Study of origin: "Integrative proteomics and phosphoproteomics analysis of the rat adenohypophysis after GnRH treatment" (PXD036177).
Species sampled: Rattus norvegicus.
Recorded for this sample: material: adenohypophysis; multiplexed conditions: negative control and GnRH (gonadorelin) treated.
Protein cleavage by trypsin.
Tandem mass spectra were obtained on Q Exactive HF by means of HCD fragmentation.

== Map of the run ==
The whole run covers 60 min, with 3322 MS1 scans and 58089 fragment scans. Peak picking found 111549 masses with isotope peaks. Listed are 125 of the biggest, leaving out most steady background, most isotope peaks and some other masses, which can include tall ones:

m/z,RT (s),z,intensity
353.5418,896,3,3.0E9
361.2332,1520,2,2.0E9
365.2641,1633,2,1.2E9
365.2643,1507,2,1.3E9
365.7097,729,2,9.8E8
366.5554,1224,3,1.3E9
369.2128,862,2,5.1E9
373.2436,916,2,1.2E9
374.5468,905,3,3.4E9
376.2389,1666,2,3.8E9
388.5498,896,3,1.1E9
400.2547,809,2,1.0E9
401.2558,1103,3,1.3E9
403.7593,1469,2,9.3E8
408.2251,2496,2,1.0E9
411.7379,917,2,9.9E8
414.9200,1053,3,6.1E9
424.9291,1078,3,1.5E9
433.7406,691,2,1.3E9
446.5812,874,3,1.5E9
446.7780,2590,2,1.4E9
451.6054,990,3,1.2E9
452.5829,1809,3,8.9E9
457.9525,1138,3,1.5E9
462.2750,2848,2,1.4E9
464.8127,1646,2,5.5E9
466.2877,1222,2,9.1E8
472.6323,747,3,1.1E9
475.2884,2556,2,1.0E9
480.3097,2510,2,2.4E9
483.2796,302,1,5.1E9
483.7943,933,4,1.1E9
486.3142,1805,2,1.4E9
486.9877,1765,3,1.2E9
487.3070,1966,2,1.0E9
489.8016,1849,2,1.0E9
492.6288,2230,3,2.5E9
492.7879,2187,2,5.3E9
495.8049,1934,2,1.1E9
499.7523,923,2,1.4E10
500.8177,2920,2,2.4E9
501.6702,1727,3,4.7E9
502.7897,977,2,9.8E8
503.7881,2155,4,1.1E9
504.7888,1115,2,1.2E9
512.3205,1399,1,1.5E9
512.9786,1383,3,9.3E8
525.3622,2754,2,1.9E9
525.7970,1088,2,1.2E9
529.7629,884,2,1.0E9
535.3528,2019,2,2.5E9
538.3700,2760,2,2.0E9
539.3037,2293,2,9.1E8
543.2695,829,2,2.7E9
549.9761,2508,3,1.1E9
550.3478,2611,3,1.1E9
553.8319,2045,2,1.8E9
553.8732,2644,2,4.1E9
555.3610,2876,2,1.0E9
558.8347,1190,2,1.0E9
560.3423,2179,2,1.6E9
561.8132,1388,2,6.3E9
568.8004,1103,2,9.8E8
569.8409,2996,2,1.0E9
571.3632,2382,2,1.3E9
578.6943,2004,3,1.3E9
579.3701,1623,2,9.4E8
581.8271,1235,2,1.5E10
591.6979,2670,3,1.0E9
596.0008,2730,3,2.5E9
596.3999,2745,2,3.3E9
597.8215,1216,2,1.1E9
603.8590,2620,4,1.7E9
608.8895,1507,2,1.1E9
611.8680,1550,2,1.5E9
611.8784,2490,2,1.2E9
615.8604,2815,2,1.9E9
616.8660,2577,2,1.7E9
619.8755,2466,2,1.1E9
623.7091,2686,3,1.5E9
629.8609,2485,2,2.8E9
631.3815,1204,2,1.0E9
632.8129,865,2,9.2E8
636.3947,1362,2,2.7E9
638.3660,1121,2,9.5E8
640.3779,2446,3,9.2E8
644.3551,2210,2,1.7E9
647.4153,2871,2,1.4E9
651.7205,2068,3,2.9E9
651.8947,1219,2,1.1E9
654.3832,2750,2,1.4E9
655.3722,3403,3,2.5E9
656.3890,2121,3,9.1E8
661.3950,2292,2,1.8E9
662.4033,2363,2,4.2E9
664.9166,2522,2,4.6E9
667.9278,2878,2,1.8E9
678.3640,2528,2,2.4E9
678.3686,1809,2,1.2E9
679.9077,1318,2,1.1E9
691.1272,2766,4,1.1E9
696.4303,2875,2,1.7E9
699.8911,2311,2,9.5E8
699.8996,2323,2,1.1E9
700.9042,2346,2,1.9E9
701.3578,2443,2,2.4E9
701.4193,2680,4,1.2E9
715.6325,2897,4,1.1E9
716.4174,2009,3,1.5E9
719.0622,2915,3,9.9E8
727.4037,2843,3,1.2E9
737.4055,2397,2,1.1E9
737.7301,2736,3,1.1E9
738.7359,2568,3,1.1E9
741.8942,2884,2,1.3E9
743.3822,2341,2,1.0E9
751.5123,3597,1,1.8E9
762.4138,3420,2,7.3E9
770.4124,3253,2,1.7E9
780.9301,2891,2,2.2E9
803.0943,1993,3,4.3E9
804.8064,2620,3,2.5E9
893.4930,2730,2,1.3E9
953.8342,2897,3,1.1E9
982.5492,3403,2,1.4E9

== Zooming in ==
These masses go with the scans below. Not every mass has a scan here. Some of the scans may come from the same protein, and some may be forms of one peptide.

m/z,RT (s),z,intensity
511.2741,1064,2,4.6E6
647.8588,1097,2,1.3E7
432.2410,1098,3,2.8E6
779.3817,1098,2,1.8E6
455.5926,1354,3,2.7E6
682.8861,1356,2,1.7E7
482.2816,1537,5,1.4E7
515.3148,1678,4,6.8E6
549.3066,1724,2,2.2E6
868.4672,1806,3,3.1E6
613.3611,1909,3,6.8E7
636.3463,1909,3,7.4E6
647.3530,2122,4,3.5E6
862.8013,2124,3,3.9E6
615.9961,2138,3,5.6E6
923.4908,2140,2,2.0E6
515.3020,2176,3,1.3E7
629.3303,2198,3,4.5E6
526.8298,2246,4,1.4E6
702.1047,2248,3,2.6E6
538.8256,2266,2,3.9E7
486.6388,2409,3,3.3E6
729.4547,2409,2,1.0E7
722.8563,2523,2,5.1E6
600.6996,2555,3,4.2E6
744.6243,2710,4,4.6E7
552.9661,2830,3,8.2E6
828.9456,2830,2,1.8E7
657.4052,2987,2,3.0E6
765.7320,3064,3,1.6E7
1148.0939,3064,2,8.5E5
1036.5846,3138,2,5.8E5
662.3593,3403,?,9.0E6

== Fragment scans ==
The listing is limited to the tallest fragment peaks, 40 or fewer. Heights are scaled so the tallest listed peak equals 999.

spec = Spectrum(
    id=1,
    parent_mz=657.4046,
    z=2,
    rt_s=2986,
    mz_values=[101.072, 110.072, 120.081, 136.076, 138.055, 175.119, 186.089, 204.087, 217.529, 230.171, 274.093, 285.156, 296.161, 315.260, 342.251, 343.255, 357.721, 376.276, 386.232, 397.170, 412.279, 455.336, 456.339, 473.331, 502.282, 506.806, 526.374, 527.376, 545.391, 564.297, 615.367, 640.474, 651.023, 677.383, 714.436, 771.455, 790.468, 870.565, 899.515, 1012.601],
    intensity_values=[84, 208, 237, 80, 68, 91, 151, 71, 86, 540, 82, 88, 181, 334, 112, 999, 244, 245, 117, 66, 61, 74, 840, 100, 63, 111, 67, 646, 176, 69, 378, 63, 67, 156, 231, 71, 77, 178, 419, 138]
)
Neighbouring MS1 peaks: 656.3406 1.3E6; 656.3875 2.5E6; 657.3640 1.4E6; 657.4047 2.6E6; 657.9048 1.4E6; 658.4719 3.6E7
Candidate: (+229.16)-NSALVGQLLVA (prob. 99%)
From: D-ribitol-5-phosphate cytidylyltransferase (Crppa, Q5S6T3)
Fragment annotation:
230.171,intact tag
899.515,b7
615.367,b4
714.436,b5
1012.601,b8
101.072,Q immonium
771.455,b6
502.282,b3

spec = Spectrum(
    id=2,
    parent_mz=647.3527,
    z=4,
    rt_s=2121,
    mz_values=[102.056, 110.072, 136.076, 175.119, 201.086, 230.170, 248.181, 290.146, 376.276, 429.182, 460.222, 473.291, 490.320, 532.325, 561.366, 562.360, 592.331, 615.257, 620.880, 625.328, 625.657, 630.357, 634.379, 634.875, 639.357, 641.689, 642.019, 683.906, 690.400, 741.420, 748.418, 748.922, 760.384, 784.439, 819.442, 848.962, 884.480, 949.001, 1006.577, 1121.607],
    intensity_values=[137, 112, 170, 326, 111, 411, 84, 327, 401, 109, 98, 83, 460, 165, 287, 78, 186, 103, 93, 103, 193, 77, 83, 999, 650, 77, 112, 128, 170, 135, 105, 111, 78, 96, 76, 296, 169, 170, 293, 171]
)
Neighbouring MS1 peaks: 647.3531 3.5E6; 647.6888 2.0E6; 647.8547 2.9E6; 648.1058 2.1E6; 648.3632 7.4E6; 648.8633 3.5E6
Candidate: (+229.16)-YAAGVGYK(+229.16)PMAEAEEANK(+229.16) (prob. 99%)
From: G-protein coupled receptor-associated sorting protein 1 (Gprasp1, Q920R4)
Fragment annotation:
634.875,b8^2+
490.320,y2
230.170,intact tag
376.276,y1
848.962,b12^2+
592.331,b4
690.400,y4
949.001,b14^2+
136.076,Y immonium
884.480,b13^2+
102.056,E immonium
201.086,internal AE
748.922,b10^2+
429.182,internal PMAE
748.418,b6
784.439,b11^2+
473.291,y2-NH3
819.442,y5

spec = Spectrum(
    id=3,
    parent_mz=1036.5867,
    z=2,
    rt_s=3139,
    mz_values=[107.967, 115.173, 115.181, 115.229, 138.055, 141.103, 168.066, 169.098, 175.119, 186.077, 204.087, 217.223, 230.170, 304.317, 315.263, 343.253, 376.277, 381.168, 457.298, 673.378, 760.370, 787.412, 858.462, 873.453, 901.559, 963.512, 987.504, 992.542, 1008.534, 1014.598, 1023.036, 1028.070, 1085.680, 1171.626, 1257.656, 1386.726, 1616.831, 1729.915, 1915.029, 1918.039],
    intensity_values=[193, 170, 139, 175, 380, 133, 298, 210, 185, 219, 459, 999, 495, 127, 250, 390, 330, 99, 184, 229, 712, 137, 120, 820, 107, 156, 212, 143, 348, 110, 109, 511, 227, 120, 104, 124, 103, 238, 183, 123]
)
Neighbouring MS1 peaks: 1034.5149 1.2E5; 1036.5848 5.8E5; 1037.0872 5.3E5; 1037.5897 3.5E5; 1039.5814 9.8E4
Candidate: (+229.16)-INSENAEALSQLLTLAR (prob. 99%)
From: E3 ubiquitin-protein ligase (Ubr1, D5MTG9)
Fragment annotation:
1028.070,precursor-NH3^2+
230.170,intact tag
343.253,b1
315.263,a1
1729.915,y16
673.378,b4
1085.680,y10
987.504,b7
175.119,y1
457.298,b2
787.412,b5
1386.726,b11
858.462,b6
1171.626,b9
901.559,y8

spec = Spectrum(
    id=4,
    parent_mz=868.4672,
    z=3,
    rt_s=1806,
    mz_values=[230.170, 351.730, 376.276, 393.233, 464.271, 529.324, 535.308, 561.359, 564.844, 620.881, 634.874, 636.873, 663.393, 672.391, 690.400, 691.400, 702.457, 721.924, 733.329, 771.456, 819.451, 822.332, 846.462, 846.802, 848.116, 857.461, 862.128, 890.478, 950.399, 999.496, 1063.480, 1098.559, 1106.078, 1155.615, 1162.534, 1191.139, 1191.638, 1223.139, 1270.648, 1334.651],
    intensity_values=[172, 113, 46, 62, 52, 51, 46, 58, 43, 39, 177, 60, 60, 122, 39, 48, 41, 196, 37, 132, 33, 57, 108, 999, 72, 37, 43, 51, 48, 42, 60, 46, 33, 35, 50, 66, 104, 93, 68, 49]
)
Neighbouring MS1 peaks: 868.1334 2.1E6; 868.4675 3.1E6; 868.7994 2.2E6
Candidate: (+229.16)-YAAGVGYK(+229.16)PM(+15.99)AEAEEANK(+229.16) selected as M+1 (prob. 75%); alternatively (+229.16)-YAAGVGYK(+229.16)P(+15.99)MAEAEEANK(+229.16) selected as M+1 (prob. 20%)
From: G-protein coupled receptor-associated sorting protein 1 (Gprasp1, Q920R4)
Fragment annotation (first sequence):
846.802,precursor-CH4SO^3+
634.874,b8^2+
230.170,intact tag
672.391,y4-H2O
846.462,y11^2+
1270.648,y10-CH4SO
393.233,b1
561.359,y3
464.271,b2
890.478,y6
1334.651,y10
691.400,b5
376.276,y1
535.308,b3
862.128,precursor-H2O^3+
690.400,y4
819.451,y5

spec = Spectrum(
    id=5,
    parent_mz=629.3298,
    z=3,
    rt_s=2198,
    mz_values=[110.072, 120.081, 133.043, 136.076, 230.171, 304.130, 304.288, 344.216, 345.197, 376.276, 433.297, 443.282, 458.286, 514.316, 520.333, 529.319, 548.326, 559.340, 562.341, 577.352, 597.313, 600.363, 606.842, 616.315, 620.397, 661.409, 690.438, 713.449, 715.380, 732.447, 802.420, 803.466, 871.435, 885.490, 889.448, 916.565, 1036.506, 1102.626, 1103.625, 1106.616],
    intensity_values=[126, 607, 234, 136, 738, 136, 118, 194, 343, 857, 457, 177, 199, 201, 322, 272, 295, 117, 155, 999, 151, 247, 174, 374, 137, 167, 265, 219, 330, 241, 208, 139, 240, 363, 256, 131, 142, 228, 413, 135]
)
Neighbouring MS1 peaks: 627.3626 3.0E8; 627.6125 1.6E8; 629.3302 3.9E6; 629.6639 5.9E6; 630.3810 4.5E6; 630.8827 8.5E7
Candidate: (+229.16)-EEQVSSFC(+57.02)LGSGK(+229.16) (prob. 99%)
From: G-protein coupled receptor-associated sorting protein 1 (Gprasp1, Q920R4)
Fragment annotation:
577.352,y4
376.276,y1
230.171,intact tag
120.081,F immonium
433.297,y2
616.315,b3
715.380,b4
520.333,y3
690.438,y5
889.448,b6
871.435,b6-H2O
133.043,C(cam) immonium
802.420,b5
1036.506,b7
559.340,y4-H2O

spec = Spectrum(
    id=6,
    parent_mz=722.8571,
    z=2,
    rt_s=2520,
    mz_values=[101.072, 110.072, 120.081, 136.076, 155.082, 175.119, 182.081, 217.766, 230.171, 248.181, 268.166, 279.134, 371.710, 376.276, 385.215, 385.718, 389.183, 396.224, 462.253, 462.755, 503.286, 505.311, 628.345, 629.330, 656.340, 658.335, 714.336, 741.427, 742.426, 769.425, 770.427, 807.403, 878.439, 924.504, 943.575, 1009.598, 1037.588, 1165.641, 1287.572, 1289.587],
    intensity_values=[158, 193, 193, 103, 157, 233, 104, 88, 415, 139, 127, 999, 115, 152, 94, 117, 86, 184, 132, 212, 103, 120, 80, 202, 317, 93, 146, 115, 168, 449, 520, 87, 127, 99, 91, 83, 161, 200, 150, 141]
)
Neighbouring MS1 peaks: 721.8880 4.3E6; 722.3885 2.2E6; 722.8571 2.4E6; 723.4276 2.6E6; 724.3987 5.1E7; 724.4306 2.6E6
Candidate: (+229.16)-NC(+57.02)GFVAFMNR (prob. 90%)
From: U2 snRNP-associated SURP motif-containing protein (U2surp, A0A8I5ZXP5)
Fragment annotation:
230.171,intact tag
175.119,y1
120.081,F immonium
714.336,precursor-NH3^2+
878.439,b6
807.403,b5

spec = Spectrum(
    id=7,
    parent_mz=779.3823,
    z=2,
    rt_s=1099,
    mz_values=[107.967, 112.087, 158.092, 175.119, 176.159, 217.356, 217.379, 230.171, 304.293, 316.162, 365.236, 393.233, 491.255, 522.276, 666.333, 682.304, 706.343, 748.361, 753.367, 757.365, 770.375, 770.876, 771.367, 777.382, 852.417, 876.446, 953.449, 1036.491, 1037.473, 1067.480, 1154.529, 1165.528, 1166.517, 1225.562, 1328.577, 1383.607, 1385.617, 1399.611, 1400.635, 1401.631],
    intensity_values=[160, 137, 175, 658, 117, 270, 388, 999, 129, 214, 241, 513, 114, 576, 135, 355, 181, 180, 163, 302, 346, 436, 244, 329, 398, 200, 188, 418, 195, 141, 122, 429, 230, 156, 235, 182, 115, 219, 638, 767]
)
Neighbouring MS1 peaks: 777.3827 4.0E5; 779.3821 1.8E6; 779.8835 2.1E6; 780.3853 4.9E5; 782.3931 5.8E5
Candidate: (+229.16)-YEC(+57.02)VATNSAGTR (prob. 99%)
From: Receptor-type tyrosine-protein phosphatase F (Ptprf, Q64604)
Fragment annotation:
230.171,intact tag
175.119,y1
522.276,b2
393.233,b1
770.876,precursor-NH3^2+
1165.528,y11
1036.491,y10
852.417,b5
682.304,b3
770.375,precursor-H2O^2+
777.382,y8
365.236,a1
316.162,y3-NH3
876.446,y9
953.449,b6
706.343,y7
158.092,y1-NH3
1225.562,b9
112.087,R-NH3 immonium
1154.529,b8
491.255,y5

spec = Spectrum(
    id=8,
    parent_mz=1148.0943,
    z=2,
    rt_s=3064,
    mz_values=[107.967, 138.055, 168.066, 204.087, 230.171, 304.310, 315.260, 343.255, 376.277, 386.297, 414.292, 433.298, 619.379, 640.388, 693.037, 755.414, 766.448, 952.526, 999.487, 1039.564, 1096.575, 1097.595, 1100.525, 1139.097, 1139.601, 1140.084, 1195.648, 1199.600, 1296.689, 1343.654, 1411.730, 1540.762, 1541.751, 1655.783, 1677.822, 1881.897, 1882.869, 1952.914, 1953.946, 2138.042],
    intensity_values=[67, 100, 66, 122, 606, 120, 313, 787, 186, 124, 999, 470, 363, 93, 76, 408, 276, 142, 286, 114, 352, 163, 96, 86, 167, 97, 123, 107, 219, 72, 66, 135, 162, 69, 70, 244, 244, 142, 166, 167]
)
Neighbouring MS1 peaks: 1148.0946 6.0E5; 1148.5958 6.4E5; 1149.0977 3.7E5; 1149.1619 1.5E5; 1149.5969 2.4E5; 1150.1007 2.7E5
Candidate: (+229.16)-IAPEDEDTVGSWFWGK(+229.16) (prob. 99%)
From: G-protein coupled receptor-associated sorting protein 1 (Gprasp1, Q920R4)
Fragment annotation:
414.292,b2
343.255,b1
230.171,intact tag
433.298,y2
755.414,b5
619.379,y3
1096.575,y7
315.260,a1
999.487,b7
766.448,y4
1881.897,y14
1296.689,y9
376.277,y1
1139.601,precursor-H2O^2+ isotope
952.526,y5
1952.914,y15
1540.762,y11
386.297,a2
1195.648,y8
1039.564,y6
1199.600,b9
1100.525,b8
640.388,b4
1139.097,precursor-H2O^2+
1343.654,b11
1655.783,y12
1411.730,y10

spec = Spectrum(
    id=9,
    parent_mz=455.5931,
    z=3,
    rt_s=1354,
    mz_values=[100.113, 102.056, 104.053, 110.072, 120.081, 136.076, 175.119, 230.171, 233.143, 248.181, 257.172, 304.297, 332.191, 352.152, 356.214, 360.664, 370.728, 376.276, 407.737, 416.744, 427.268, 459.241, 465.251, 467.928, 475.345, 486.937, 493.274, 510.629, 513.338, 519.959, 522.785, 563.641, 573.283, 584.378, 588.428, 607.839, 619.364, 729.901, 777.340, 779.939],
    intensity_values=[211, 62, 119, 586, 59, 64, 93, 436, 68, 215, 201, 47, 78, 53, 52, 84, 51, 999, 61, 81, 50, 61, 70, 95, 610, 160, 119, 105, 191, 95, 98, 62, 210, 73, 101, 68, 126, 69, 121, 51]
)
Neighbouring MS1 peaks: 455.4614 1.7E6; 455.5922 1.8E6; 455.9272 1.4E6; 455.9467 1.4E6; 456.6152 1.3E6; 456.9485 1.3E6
Candidate: (+229.16)-DNNM(+15.99)GLVK(+229.16) (prob. 99%)
From: COP9 signalosome complex subunit 3 (Cops3, Q68FW9)
Fragment annotation:
376.276,y1
475.345,y2
230.171,intact tag
573.283,b3
777.340,b5
104.053,M immonium
588.428,y3
459.241,b2

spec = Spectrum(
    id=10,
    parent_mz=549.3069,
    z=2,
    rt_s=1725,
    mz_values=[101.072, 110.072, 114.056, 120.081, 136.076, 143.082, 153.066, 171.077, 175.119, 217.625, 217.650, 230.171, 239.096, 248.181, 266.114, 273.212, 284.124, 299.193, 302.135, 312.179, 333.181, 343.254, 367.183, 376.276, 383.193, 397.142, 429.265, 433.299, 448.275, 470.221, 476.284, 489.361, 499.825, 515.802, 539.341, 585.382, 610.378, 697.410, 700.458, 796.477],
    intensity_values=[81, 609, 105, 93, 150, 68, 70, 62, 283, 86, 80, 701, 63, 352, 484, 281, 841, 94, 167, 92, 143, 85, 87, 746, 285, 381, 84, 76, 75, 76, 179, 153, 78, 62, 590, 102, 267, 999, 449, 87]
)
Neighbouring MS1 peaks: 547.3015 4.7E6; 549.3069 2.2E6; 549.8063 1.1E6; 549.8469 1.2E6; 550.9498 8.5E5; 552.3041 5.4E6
Candidate: (+42.01)-ASTVSAYK(+229.16) (prob. 99%)
From: Stathmin-3 (Stmn3, Q9JHU6)
Fragment annotation:
697.410,y4
284.124,b3-H2O
376.276,y1
230.171,intact tag
539.341,y2
383.193,b4-H2O
610.378,y3
302.135,b3
136.076,Y immonium
114.056,b1
796.477,y5
470.221,b5-H2O

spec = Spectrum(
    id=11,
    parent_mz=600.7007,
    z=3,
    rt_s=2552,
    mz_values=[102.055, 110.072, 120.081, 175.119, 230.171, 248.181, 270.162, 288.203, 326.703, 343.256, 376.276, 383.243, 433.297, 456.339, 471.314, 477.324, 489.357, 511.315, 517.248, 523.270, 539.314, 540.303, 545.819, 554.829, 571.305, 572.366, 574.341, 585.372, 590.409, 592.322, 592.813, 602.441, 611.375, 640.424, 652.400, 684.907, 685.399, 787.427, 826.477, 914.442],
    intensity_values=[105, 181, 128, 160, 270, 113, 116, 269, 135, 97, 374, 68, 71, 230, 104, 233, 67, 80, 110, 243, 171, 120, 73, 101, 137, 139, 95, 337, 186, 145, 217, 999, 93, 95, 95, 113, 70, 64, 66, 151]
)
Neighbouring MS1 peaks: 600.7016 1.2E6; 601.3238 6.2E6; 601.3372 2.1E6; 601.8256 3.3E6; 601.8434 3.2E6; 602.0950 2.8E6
Candidate: (+229.16)-ATHIIMNSLITK(+229.16) (prob. 99%)
From: Putative monooxygenase p33MONOX (P33monox, Q5U2R6)
Fragment annotation:
376.276,y1
230.171,intact tag
477.324,y2
590.409,y3
110.072,H immonium
539.314,b3
326.703,b4^2+
540.303,b8-H2O^2+
270.162,b3^2+
652.400,b4
511.315,a3
383.243,b5^2+

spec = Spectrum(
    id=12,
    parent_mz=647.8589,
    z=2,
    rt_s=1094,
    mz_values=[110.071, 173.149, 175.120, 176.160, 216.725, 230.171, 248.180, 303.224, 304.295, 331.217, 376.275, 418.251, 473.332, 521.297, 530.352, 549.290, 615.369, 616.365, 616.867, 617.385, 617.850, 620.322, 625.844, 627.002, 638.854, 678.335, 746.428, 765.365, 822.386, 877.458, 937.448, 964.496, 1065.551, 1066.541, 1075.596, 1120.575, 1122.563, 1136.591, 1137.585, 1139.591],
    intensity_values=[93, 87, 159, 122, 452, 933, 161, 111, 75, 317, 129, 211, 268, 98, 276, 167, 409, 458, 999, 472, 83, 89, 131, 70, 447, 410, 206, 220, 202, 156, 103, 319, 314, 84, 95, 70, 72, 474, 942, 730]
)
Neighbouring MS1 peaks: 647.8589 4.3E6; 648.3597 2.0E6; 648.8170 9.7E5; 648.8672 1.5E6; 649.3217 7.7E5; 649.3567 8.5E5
Candidate: (+229.16)-TSMESGPK(+229.16) (prob. 99%)
From: G-protein coupled receptor-associated sorting protein 1 (Gprasp1, Q920R4)
Fragment annotation:
230.171,intact tag
617.385,y4
638.854,precursor-H2O^2+
678.335,b4
964.496,y7
331.217,b1
530.352,y3
473.332,y2
765.365,b5
418.251,b2
746.428,y5
822.386,b6
549.290,b3
877.458,y6
376.275,y1
303.224,a1
521.297,a3

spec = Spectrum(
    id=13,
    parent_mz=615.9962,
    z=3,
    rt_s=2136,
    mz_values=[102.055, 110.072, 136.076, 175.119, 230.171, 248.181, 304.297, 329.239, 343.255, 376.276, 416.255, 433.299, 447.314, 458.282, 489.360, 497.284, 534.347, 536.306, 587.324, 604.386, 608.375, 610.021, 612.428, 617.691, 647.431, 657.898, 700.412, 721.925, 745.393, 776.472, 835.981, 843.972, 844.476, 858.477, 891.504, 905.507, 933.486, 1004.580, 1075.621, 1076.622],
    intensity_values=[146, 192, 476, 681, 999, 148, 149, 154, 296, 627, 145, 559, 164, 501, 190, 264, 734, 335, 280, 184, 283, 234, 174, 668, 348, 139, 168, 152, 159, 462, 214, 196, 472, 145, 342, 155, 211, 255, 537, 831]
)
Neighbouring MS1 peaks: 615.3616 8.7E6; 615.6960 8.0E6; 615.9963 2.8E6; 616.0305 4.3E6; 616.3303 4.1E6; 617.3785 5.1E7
Candidate: (+229.16)-LM(+15.99)YDNTSEITGK(+229.16) (prob. 99%)
From: E3 ubiquitin-protein ligase (Ubr1, D5MTG9)
Fragment annotation:
230.171,intact tag
534.347,y3
376.276,y1
433.299,y2
136.076,Y immonium
776.472,y5
647.431,y4
343.255,b1
102.055,E immonium

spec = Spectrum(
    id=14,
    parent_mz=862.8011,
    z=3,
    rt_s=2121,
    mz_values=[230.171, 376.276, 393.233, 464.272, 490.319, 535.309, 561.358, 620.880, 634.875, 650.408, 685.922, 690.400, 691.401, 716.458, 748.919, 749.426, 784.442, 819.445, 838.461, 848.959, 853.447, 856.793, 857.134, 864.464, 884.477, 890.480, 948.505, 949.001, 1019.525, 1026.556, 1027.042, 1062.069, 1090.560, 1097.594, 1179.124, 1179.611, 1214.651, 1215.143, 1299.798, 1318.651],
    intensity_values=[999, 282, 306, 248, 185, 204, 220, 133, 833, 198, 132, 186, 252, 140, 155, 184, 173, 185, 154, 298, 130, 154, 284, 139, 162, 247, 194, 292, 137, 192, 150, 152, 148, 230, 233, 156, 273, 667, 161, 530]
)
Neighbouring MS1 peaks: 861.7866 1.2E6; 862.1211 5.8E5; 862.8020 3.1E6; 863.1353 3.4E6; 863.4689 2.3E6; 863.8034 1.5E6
Same neutral mass as scan 2, in a different charge state and at about the same time. Shared peaks include scan 2's b11^2+, b12^2+, b13^2+, b14^2+, y1, y2, y4 and y5.
Candidate: (+229.16)-YAAGVGYK(+229.16)PMAEAEEANK(+229.16) (prob. 99%)
From: G-protein coupled receptor-associated sorting protein 1 (Gprasp1, Q920R4)
Fragment annotation:
230.171,intact tag
634.875,b8^2+
1318.651,y10
393.233,b1
848.959,b12^2+
949.001,b14^2+
857.134,precursor-NH3^3+
376.276,y1
691.401,b5
464.272,b2
890.480,y6
1097.594,y17^2+
561.358,y3
535.309,b3
948.505,y13^2+
1026.556,y15^2+
690.400,y4
819.445,y5
490.319,y2
749.426,internal YK(+229.16)PM
784.442,b11^2+
884.477,b13^2+
748.919,b10^2+
856.793,precursor-H2O^3+
838.461,y11^2+
1062.069,y16^2+
1090.560,y8
1019.525,y7

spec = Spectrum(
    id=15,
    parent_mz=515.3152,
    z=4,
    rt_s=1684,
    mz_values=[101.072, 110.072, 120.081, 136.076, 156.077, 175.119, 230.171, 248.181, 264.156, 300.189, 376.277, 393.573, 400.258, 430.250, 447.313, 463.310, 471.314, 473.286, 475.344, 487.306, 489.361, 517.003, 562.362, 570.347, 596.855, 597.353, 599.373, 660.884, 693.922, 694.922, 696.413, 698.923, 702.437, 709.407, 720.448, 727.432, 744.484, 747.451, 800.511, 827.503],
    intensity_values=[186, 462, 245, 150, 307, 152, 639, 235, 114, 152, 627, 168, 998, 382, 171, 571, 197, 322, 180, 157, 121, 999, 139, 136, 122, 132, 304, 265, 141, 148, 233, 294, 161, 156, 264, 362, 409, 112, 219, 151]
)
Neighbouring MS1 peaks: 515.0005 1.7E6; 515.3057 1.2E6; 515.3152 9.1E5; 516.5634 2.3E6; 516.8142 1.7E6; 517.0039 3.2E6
Candidate: (+229.16)-K(+229.16)PGVSGHGVYELK(+229.16) (prob. 35%)
From: E3 ubiquitin-protein ligase (Ubr1, D5MTG9), if the peptide is right
Fragment annotation:
230.171,intact tag
376.277,y1
110.072,H immonium
393.573,b8^3+
136.076,Y immonium
489.361,y2

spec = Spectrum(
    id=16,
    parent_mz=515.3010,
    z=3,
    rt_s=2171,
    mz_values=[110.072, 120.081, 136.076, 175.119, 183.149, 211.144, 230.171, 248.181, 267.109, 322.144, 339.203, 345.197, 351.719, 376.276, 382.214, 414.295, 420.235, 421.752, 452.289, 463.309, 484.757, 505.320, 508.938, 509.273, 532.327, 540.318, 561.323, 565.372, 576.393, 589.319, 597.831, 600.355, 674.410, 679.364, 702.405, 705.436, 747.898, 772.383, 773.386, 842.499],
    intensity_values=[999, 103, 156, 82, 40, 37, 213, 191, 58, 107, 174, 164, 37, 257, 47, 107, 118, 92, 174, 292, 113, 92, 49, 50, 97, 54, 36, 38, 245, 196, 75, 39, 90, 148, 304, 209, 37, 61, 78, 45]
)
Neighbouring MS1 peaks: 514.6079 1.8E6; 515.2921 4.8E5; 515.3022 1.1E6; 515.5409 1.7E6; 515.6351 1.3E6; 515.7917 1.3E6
Candidate: (+229.16)-DPFIHEISK(+229.16) (prob. 99%)
From: G-protein coupled receptor-associated sorting protein 1 (Gprasp1, Q920R4)
Fragment annotation:
110.072,H immonium
702.405,b4
463.309,y2
376.276,y1
576.393,y3
230.171,intact tag
705.436,y4
589.319,b3
345.197,b1
420.235,b5^2+
484.757,b6^2+
120.081,F immonium
421.752,y5^2+
674.410,a4
267.109,internal HE
842.499,y5
600.355,y8^2+
561.323,a3

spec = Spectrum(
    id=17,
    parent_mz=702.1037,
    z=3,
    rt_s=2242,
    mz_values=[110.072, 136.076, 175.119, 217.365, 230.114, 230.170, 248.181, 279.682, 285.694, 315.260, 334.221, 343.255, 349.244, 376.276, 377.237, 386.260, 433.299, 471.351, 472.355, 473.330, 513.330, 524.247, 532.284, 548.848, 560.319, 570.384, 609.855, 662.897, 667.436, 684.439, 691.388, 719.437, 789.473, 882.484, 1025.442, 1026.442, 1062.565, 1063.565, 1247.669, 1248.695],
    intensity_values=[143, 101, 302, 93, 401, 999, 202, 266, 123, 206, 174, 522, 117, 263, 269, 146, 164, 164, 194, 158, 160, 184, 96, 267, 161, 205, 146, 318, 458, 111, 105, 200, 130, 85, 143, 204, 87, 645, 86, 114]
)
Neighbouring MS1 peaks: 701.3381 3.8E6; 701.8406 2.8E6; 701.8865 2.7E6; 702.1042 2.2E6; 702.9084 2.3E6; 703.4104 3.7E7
Candidate: (+229.16)-LK(+229.16)NPNAPMLPPPK(+229.16) (prob. 99%)
From: U2 snRNP-associated SURP motif-containing protein (U2surp, A0A8I5ZXP5)
Fragment annotation:
230.170,intact tag
343.255,b1
667.436,y4
662.897,b8^2+
548.848,b6^2+
376.276,y1
315.260,a1
570.384,y3
719.437,b9^2+
334.221,y4^2+
513.330,b5^2+
473.330,y2
285.694,y3^2+

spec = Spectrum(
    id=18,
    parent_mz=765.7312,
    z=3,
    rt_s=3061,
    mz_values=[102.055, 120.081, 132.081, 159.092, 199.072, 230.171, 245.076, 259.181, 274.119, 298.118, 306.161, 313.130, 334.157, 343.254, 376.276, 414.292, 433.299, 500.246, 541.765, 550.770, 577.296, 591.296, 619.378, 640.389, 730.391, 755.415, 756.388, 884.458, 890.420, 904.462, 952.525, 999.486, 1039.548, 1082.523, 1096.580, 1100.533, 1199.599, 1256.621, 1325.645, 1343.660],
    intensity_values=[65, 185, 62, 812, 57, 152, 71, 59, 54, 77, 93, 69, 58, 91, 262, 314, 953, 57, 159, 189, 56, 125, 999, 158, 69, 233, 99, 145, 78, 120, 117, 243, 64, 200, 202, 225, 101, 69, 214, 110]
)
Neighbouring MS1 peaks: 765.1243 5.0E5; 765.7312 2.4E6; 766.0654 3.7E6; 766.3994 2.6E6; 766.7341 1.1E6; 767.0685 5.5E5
Same neutral mass as scan 8, at another charge and at about the same time. Shared peaks include scan 8's b8, b9, b11, y1, y2, y3, y5 and y7.
Candidate: (+229.16)-IAPEDEDTVGSWFWGK(+229.16) (prob. 99%)
From: G-protein coupled receptor-associated sorting protein 1 (Gprasp1, Q920R4)
Fragment annotation:
619.378,y3
433.299,y2
159.092,W immonium
414.292,b2
376.276,y1
999.486,b7
755.415,b5
1100.533,b8
1325.645,b11-H2O
1096.580,y7
1082.523,b8-H2O
120.081,F immonium
640.389,b4
230.171,intact tag
884.458,b6
952.525,y5
1343.660,b11
1199.599,b9
306.161,internal WF-CO
343.254,b1
245.076,internal ED
1256.621,b10
102.055,E immonium
334.157,internal WF
274.119,internal SW

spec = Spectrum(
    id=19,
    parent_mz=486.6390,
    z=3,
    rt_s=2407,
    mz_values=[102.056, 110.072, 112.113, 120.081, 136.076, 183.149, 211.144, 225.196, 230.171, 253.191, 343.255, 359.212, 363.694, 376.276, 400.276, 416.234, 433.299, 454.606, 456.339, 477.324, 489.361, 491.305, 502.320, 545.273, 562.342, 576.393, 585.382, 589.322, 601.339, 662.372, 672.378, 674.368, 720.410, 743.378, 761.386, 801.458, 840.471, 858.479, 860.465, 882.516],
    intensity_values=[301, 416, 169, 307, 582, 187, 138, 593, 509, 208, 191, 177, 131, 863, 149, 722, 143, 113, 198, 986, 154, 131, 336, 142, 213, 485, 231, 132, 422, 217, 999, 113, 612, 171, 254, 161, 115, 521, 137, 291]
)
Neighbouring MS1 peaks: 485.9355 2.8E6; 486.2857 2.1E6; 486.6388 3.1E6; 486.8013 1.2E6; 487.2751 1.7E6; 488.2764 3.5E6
Candidate: (+229.16)-LEEAPLVTK(+229.16) (prob. 99%)
From: Tether containing UBX domain for GLUT4 (Aspscr1, A6HLH6)
Fragment annotation:
672.378,b4
477.324,y2
376.276,y1
230.171,intact tag
576.393,y3
601.339,b3
102.056,E immonium
882.516,b6
343.255,b1

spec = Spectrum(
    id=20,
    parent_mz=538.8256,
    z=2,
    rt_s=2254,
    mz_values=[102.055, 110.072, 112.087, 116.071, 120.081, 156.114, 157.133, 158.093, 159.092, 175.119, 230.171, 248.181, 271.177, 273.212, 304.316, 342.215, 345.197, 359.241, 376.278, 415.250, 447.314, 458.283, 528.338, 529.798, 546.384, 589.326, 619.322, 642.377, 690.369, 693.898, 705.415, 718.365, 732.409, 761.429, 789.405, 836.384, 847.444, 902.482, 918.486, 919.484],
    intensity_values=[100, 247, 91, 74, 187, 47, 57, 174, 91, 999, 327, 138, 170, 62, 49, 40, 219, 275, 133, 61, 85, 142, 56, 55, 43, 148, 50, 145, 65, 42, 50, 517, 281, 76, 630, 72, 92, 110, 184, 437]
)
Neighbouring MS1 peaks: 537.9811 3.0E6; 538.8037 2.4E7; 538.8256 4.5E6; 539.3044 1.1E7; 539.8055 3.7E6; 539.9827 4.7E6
Candidate: (+229.16)-ANINFLR (prob. 40%)
From: DNA-directed RNA polymerase subunit (Polr3a, A0ABK0KWI8), if the peptide is right
Fragment annotation:
175.119,y1
230.171,intact tag
120.081,F immonium
158.093,y1-NH3
271.177,y2-NH3
642.377,b4
112.087,R-NH3 immonium
273.212,a1
415.250,b2
528.338,b3
Probably mixed in: (+229.16)-DLMEAIR (2+, m/z 538.80): y3 359.241, b2 458.283, b3 589.326, y5 619.322, b4 718.365, y6 732.409, b5 789.405, b6 902.482

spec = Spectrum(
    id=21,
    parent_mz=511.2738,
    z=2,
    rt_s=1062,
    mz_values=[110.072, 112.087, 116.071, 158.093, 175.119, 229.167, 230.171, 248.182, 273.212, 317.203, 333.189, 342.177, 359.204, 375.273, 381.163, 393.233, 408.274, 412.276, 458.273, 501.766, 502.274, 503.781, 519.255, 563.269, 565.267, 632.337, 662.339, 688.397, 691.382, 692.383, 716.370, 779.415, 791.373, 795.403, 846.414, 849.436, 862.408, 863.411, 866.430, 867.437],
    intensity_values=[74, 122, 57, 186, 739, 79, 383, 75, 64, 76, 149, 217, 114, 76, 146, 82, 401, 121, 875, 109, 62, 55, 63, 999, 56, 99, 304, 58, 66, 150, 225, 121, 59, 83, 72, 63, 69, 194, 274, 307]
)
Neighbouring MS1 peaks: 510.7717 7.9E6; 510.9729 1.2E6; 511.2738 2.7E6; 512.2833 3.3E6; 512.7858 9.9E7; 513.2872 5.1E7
Candidate: (+229.16)-SMDVPSR selected as M+1 (prob. 85%)
From: U2 snRNP-associated SURP motif-containing protein (U2surp, A0A8I5ZXP5)
Fragment annotation:
563.269,b3
458.273,y4
175.119,y1
230.171,intact tag
662.339,b4
342.177,y3-NH3
158.093,y1-NH3
112.087,R-NH3 immonium
359.204,y3
501.766,precursor-H2O^2+
317.203,b1

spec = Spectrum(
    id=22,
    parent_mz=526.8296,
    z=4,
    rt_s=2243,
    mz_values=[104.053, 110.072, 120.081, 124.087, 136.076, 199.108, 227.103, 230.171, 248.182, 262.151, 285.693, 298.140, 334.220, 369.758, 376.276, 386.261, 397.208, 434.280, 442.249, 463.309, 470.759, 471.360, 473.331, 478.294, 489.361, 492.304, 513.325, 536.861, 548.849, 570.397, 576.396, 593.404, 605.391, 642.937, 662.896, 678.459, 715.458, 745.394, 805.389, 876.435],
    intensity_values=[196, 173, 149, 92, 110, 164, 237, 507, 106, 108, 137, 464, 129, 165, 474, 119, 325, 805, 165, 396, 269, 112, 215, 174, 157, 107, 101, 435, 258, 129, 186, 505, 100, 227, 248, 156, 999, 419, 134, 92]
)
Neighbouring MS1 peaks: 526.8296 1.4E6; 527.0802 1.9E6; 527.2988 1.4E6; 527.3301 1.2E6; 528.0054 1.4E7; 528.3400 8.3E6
Same neutral mass as scan 17, in a different charge state and at about the same time. The peaks in common include scan 17's b5^2+, b6^2+, b8^2+, y1, y2, y3^2+ and y4^2+.
Candidate: (+229.16)-LK(+229.16)NPNAPMLPPPK(+229.16) (prob. 99%)
From: U2 snRNP-associated SURP motif-containing protein (U2surp, A0A8I5ZXP5)
Fragment annotation:
230.171,intact tag
376.276,y1
548.849,b6^2+
662.896,b8^2+
473.331,y2
104.053,M immonium
285.693,y3^2+
334.220,y4^2+
513.325,b5^2+

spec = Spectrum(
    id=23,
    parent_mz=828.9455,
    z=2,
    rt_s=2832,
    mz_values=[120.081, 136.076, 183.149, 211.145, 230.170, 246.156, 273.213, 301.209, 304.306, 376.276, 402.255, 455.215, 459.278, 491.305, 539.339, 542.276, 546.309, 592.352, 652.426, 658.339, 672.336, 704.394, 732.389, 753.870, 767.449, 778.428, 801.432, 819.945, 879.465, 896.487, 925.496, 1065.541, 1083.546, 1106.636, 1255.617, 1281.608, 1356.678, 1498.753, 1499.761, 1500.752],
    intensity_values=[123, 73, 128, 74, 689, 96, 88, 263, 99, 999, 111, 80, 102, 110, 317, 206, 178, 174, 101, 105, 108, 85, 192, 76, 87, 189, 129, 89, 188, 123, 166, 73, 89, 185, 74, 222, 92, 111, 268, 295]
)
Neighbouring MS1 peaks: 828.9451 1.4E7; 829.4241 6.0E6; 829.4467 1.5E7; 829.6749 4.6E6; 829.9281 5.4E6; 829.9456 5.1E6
Candidate: (+229.16)-ATGSWFWTDK(+229.16) (prob. 99%)
From: G-protein coupled receptor-associated sorting protein 1 (Gprasp1, Q920R4)
Fragment annotation:
376.276,y1
230.170,intact tag
301.209,b1
1281.608,b9
732.389,b5
778.428,y4
879.465,b6
546.309,b4
592.352,y3
925.496,y5
120.081,F immonium
402.255,b2
491.305,y2
459.278,b3
1356.678,y9
819.945,precursor-H2O^2+
273.213,a1
704.394,a5
1255.617,y8
1065.541,b7

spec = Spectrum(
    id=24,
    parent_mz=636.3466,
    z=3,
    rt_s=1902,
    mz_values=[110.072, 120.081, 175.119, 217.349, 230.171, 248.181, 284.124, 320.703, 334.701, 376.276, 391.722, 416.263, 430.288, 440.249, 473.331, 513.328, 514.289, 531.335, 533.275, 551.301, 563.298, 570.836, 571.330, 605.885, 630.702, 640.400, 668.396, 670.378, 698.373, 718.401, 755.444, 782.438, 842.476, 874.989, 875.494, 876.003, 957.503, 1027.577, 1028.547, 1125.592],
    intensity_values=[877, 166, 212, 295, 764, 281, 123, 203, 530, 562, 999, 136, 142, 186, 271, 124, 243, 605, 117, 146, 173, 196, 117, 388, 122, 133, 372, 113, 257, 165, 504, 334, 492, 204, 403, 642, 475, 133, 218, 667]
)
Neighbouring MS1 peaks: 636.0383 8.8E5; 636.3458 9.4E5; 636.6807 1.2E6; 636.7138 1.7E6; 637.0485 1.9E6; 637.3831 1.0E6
Candidate: (+229.16)-SITHNPADSPLEAVAR (prob. 99%)
From: NADH dehydrogenase [ubiquinone] 1 alpha subcomplex subunit 11 (Ndufa11, Q80W89)
Fragment annotation:
391.722,b5^2+
110.072,H immonium
230.171,intact tag
1125.592,y11
531.335,b3
334.701,b4^2+
755.444,y7
842.476,y8
957.503,y9
668.396,b4
782.438,b5
1028.547,y10
175.119,y1
440.249,b6^2+
563.298,y11^2+
430.288,b2
416.263,y4
640.400,a4
513.328,b3-H2O
284.124,internal PAD

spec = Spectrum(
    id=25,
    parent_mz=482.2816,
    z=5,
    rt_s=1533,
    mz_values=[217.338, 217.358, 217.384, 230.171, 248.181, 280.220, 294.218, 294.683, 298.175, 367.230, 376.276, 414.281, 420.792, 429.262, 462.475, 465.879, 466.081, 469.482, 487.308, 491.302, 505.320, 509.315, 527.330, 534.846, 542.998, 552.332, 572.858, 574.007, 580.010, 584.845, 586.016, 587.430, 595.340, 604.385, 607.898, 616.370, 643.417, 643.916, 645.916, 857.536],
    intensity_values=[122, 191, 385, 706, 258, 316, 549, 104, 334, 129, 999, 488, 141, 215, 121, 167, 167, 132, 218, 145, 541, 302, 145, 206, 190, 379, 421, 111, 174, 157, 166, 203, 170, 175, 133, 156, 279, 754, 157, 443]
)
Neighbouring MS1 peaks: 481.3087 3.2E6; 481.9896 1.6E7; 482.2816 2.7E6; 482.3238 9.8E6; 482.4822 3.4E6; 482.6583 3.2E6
Candidate: not identified

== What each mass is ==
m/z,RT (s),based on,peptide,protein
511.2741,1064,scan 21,(+229.16)-SMDVPSR selected as M+1,U2surp
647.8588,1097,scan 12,(+229.16)-TSMESGPK(+229.16),Gprasp1
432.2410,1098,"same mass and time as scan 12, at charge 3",(+229.16)-TSMESGPK(+229.16),Gprasp1
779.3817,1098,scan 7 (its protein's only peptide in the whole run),(+229.16)-YEC(+57.02)VATNSAGTR,Ptprf (rests on one peptide)
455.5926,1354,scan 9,(+229.16)-DNNM(+15.99)GLVK(+229.16),Cops3
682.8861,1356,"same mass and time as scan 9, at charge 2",(+229.16)-DNNM(+15.99)GLVK(+229.16),Cops3
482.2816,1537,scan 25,unknown,-
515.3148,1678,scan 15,(+229.16)-K(+229.16)PGVSGHGVYELK(+229.16) (only a guess),"Ubr1, if the peptide is right"
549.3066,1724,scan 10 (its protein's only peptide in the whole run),(+42.01)-ASTVSAYK(+229.16),Stmn3 (rests on one peptide)
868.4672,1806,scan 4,(+229.16)-YAAGVGYK(+229.16)PM(+15.99)AEAEEANK(+229.16) selected as M+1 (site uncertain),Gprasp1
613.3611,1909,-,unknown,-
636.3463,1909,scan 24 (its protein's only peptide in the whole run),(+229.16)-SITHNPADSPLEAVAR,Ndufa11 (rests on one peptide)
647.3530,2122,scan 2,(+229.16)-YAAGVGYK(+229.16)PMAEAEEANK(+229.16),Gprasp1
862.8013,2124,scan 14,(+229.16)-YAAGVGYK(+229.16)PMAEAEEANK(+229.16),Gprasp1
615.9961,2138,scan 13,(+229.16)-LM(+15.99)YDNTSEITGK(+229.16),Ubr1
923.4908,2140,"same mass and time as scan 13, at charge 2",(+229.16)-LM(+15.99)YDNTSEITGK(+229.16),Ubr1
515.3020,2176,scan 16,(+229.16)-DPFIHEISK(+229.16),Gprasp1
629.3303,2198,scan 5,(+229.16)-EEQVSSFC(+57.02)LGSGK(+229.16),Gprasp1
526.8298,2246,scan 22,(+229.16)-LK(+229.16)NPNAPMLPPPK(+229.16),U2surp
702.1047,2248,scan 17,(+229.16)-LK(+229.16)NPNAPMLPPPK(+229.16),U2surp
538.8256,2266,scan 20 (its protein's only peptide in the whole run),(+229.16)-ANINFLR (only a guess),"Polr3a, if the peptide is right (rests on one peptide)"
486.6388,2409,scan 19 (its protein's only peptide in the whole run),(+229.16)-LEEAPLVTK(+229.16),Aspscr1 (rests on one peptide)
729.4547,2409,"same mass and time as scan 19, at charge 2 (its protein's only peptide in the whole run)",(+229.16)-LEEAPLVTK(+229.16),Aspscr1 (rests on one peptide)
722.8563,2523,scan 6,(+229.16)-NC(+57.02)GFVAFMNR,U2surp
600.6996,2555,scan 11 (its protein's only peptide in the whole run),(+229.16)-ATHIIMNSLITK(+229.16),P33monox (rests on one peptide)
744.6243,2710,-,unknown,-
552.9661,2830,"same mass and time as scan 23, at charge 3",(+229.16)-ATGSWFWTDK(+229.16),Gprasp1
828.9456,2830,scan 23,(+229.16)-ATGSWFWTDK(+229.16),Gprasp1
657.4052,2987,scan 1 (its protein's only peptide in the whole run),(+229.16)-NSALVGQLLVA,Crppa (rests on one peptide)
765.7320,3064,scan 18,(+229.16)-IAPEDEDTVGSWFWGK(+229.16),Gprasp1
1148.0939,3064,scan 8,(+229.16)-IAPEDEDTVGSWFWGK(+229.16),Gprasp1
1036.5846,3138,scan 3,(+229.16)-INSENAEALSQLLTLAR,Ubr1
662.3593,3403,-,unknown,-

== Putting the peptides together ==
- Scans 2, 4, 5, 8, 12, 14, 16, 18 and 23: 6 peptides of G-protein coupled receptor-associated sorting protein 1 (Gprasp1, Q920R4). These scans cover residues 458-470, 472-479, 652-669, 800-815, 839-848 and 1117-1125 of its 1346 residues.
- Scans 3 and 13: 2 peptides of E3 ubiquitin-protein ligase (Ubr1, D5MTG9). These scans cover residues 1053-1064 and 1221-1237 of its 1757 residues. Scan 15 may belong here too.
- Scans 6, 17, 21 and 22: 3 peptides of U2 snRNP-associated SURP motif-containing protein (U2surp, A0A8I5ZXP5). These scans cover residues 244-250, 319-328 and 391-403 of its 1029 residues.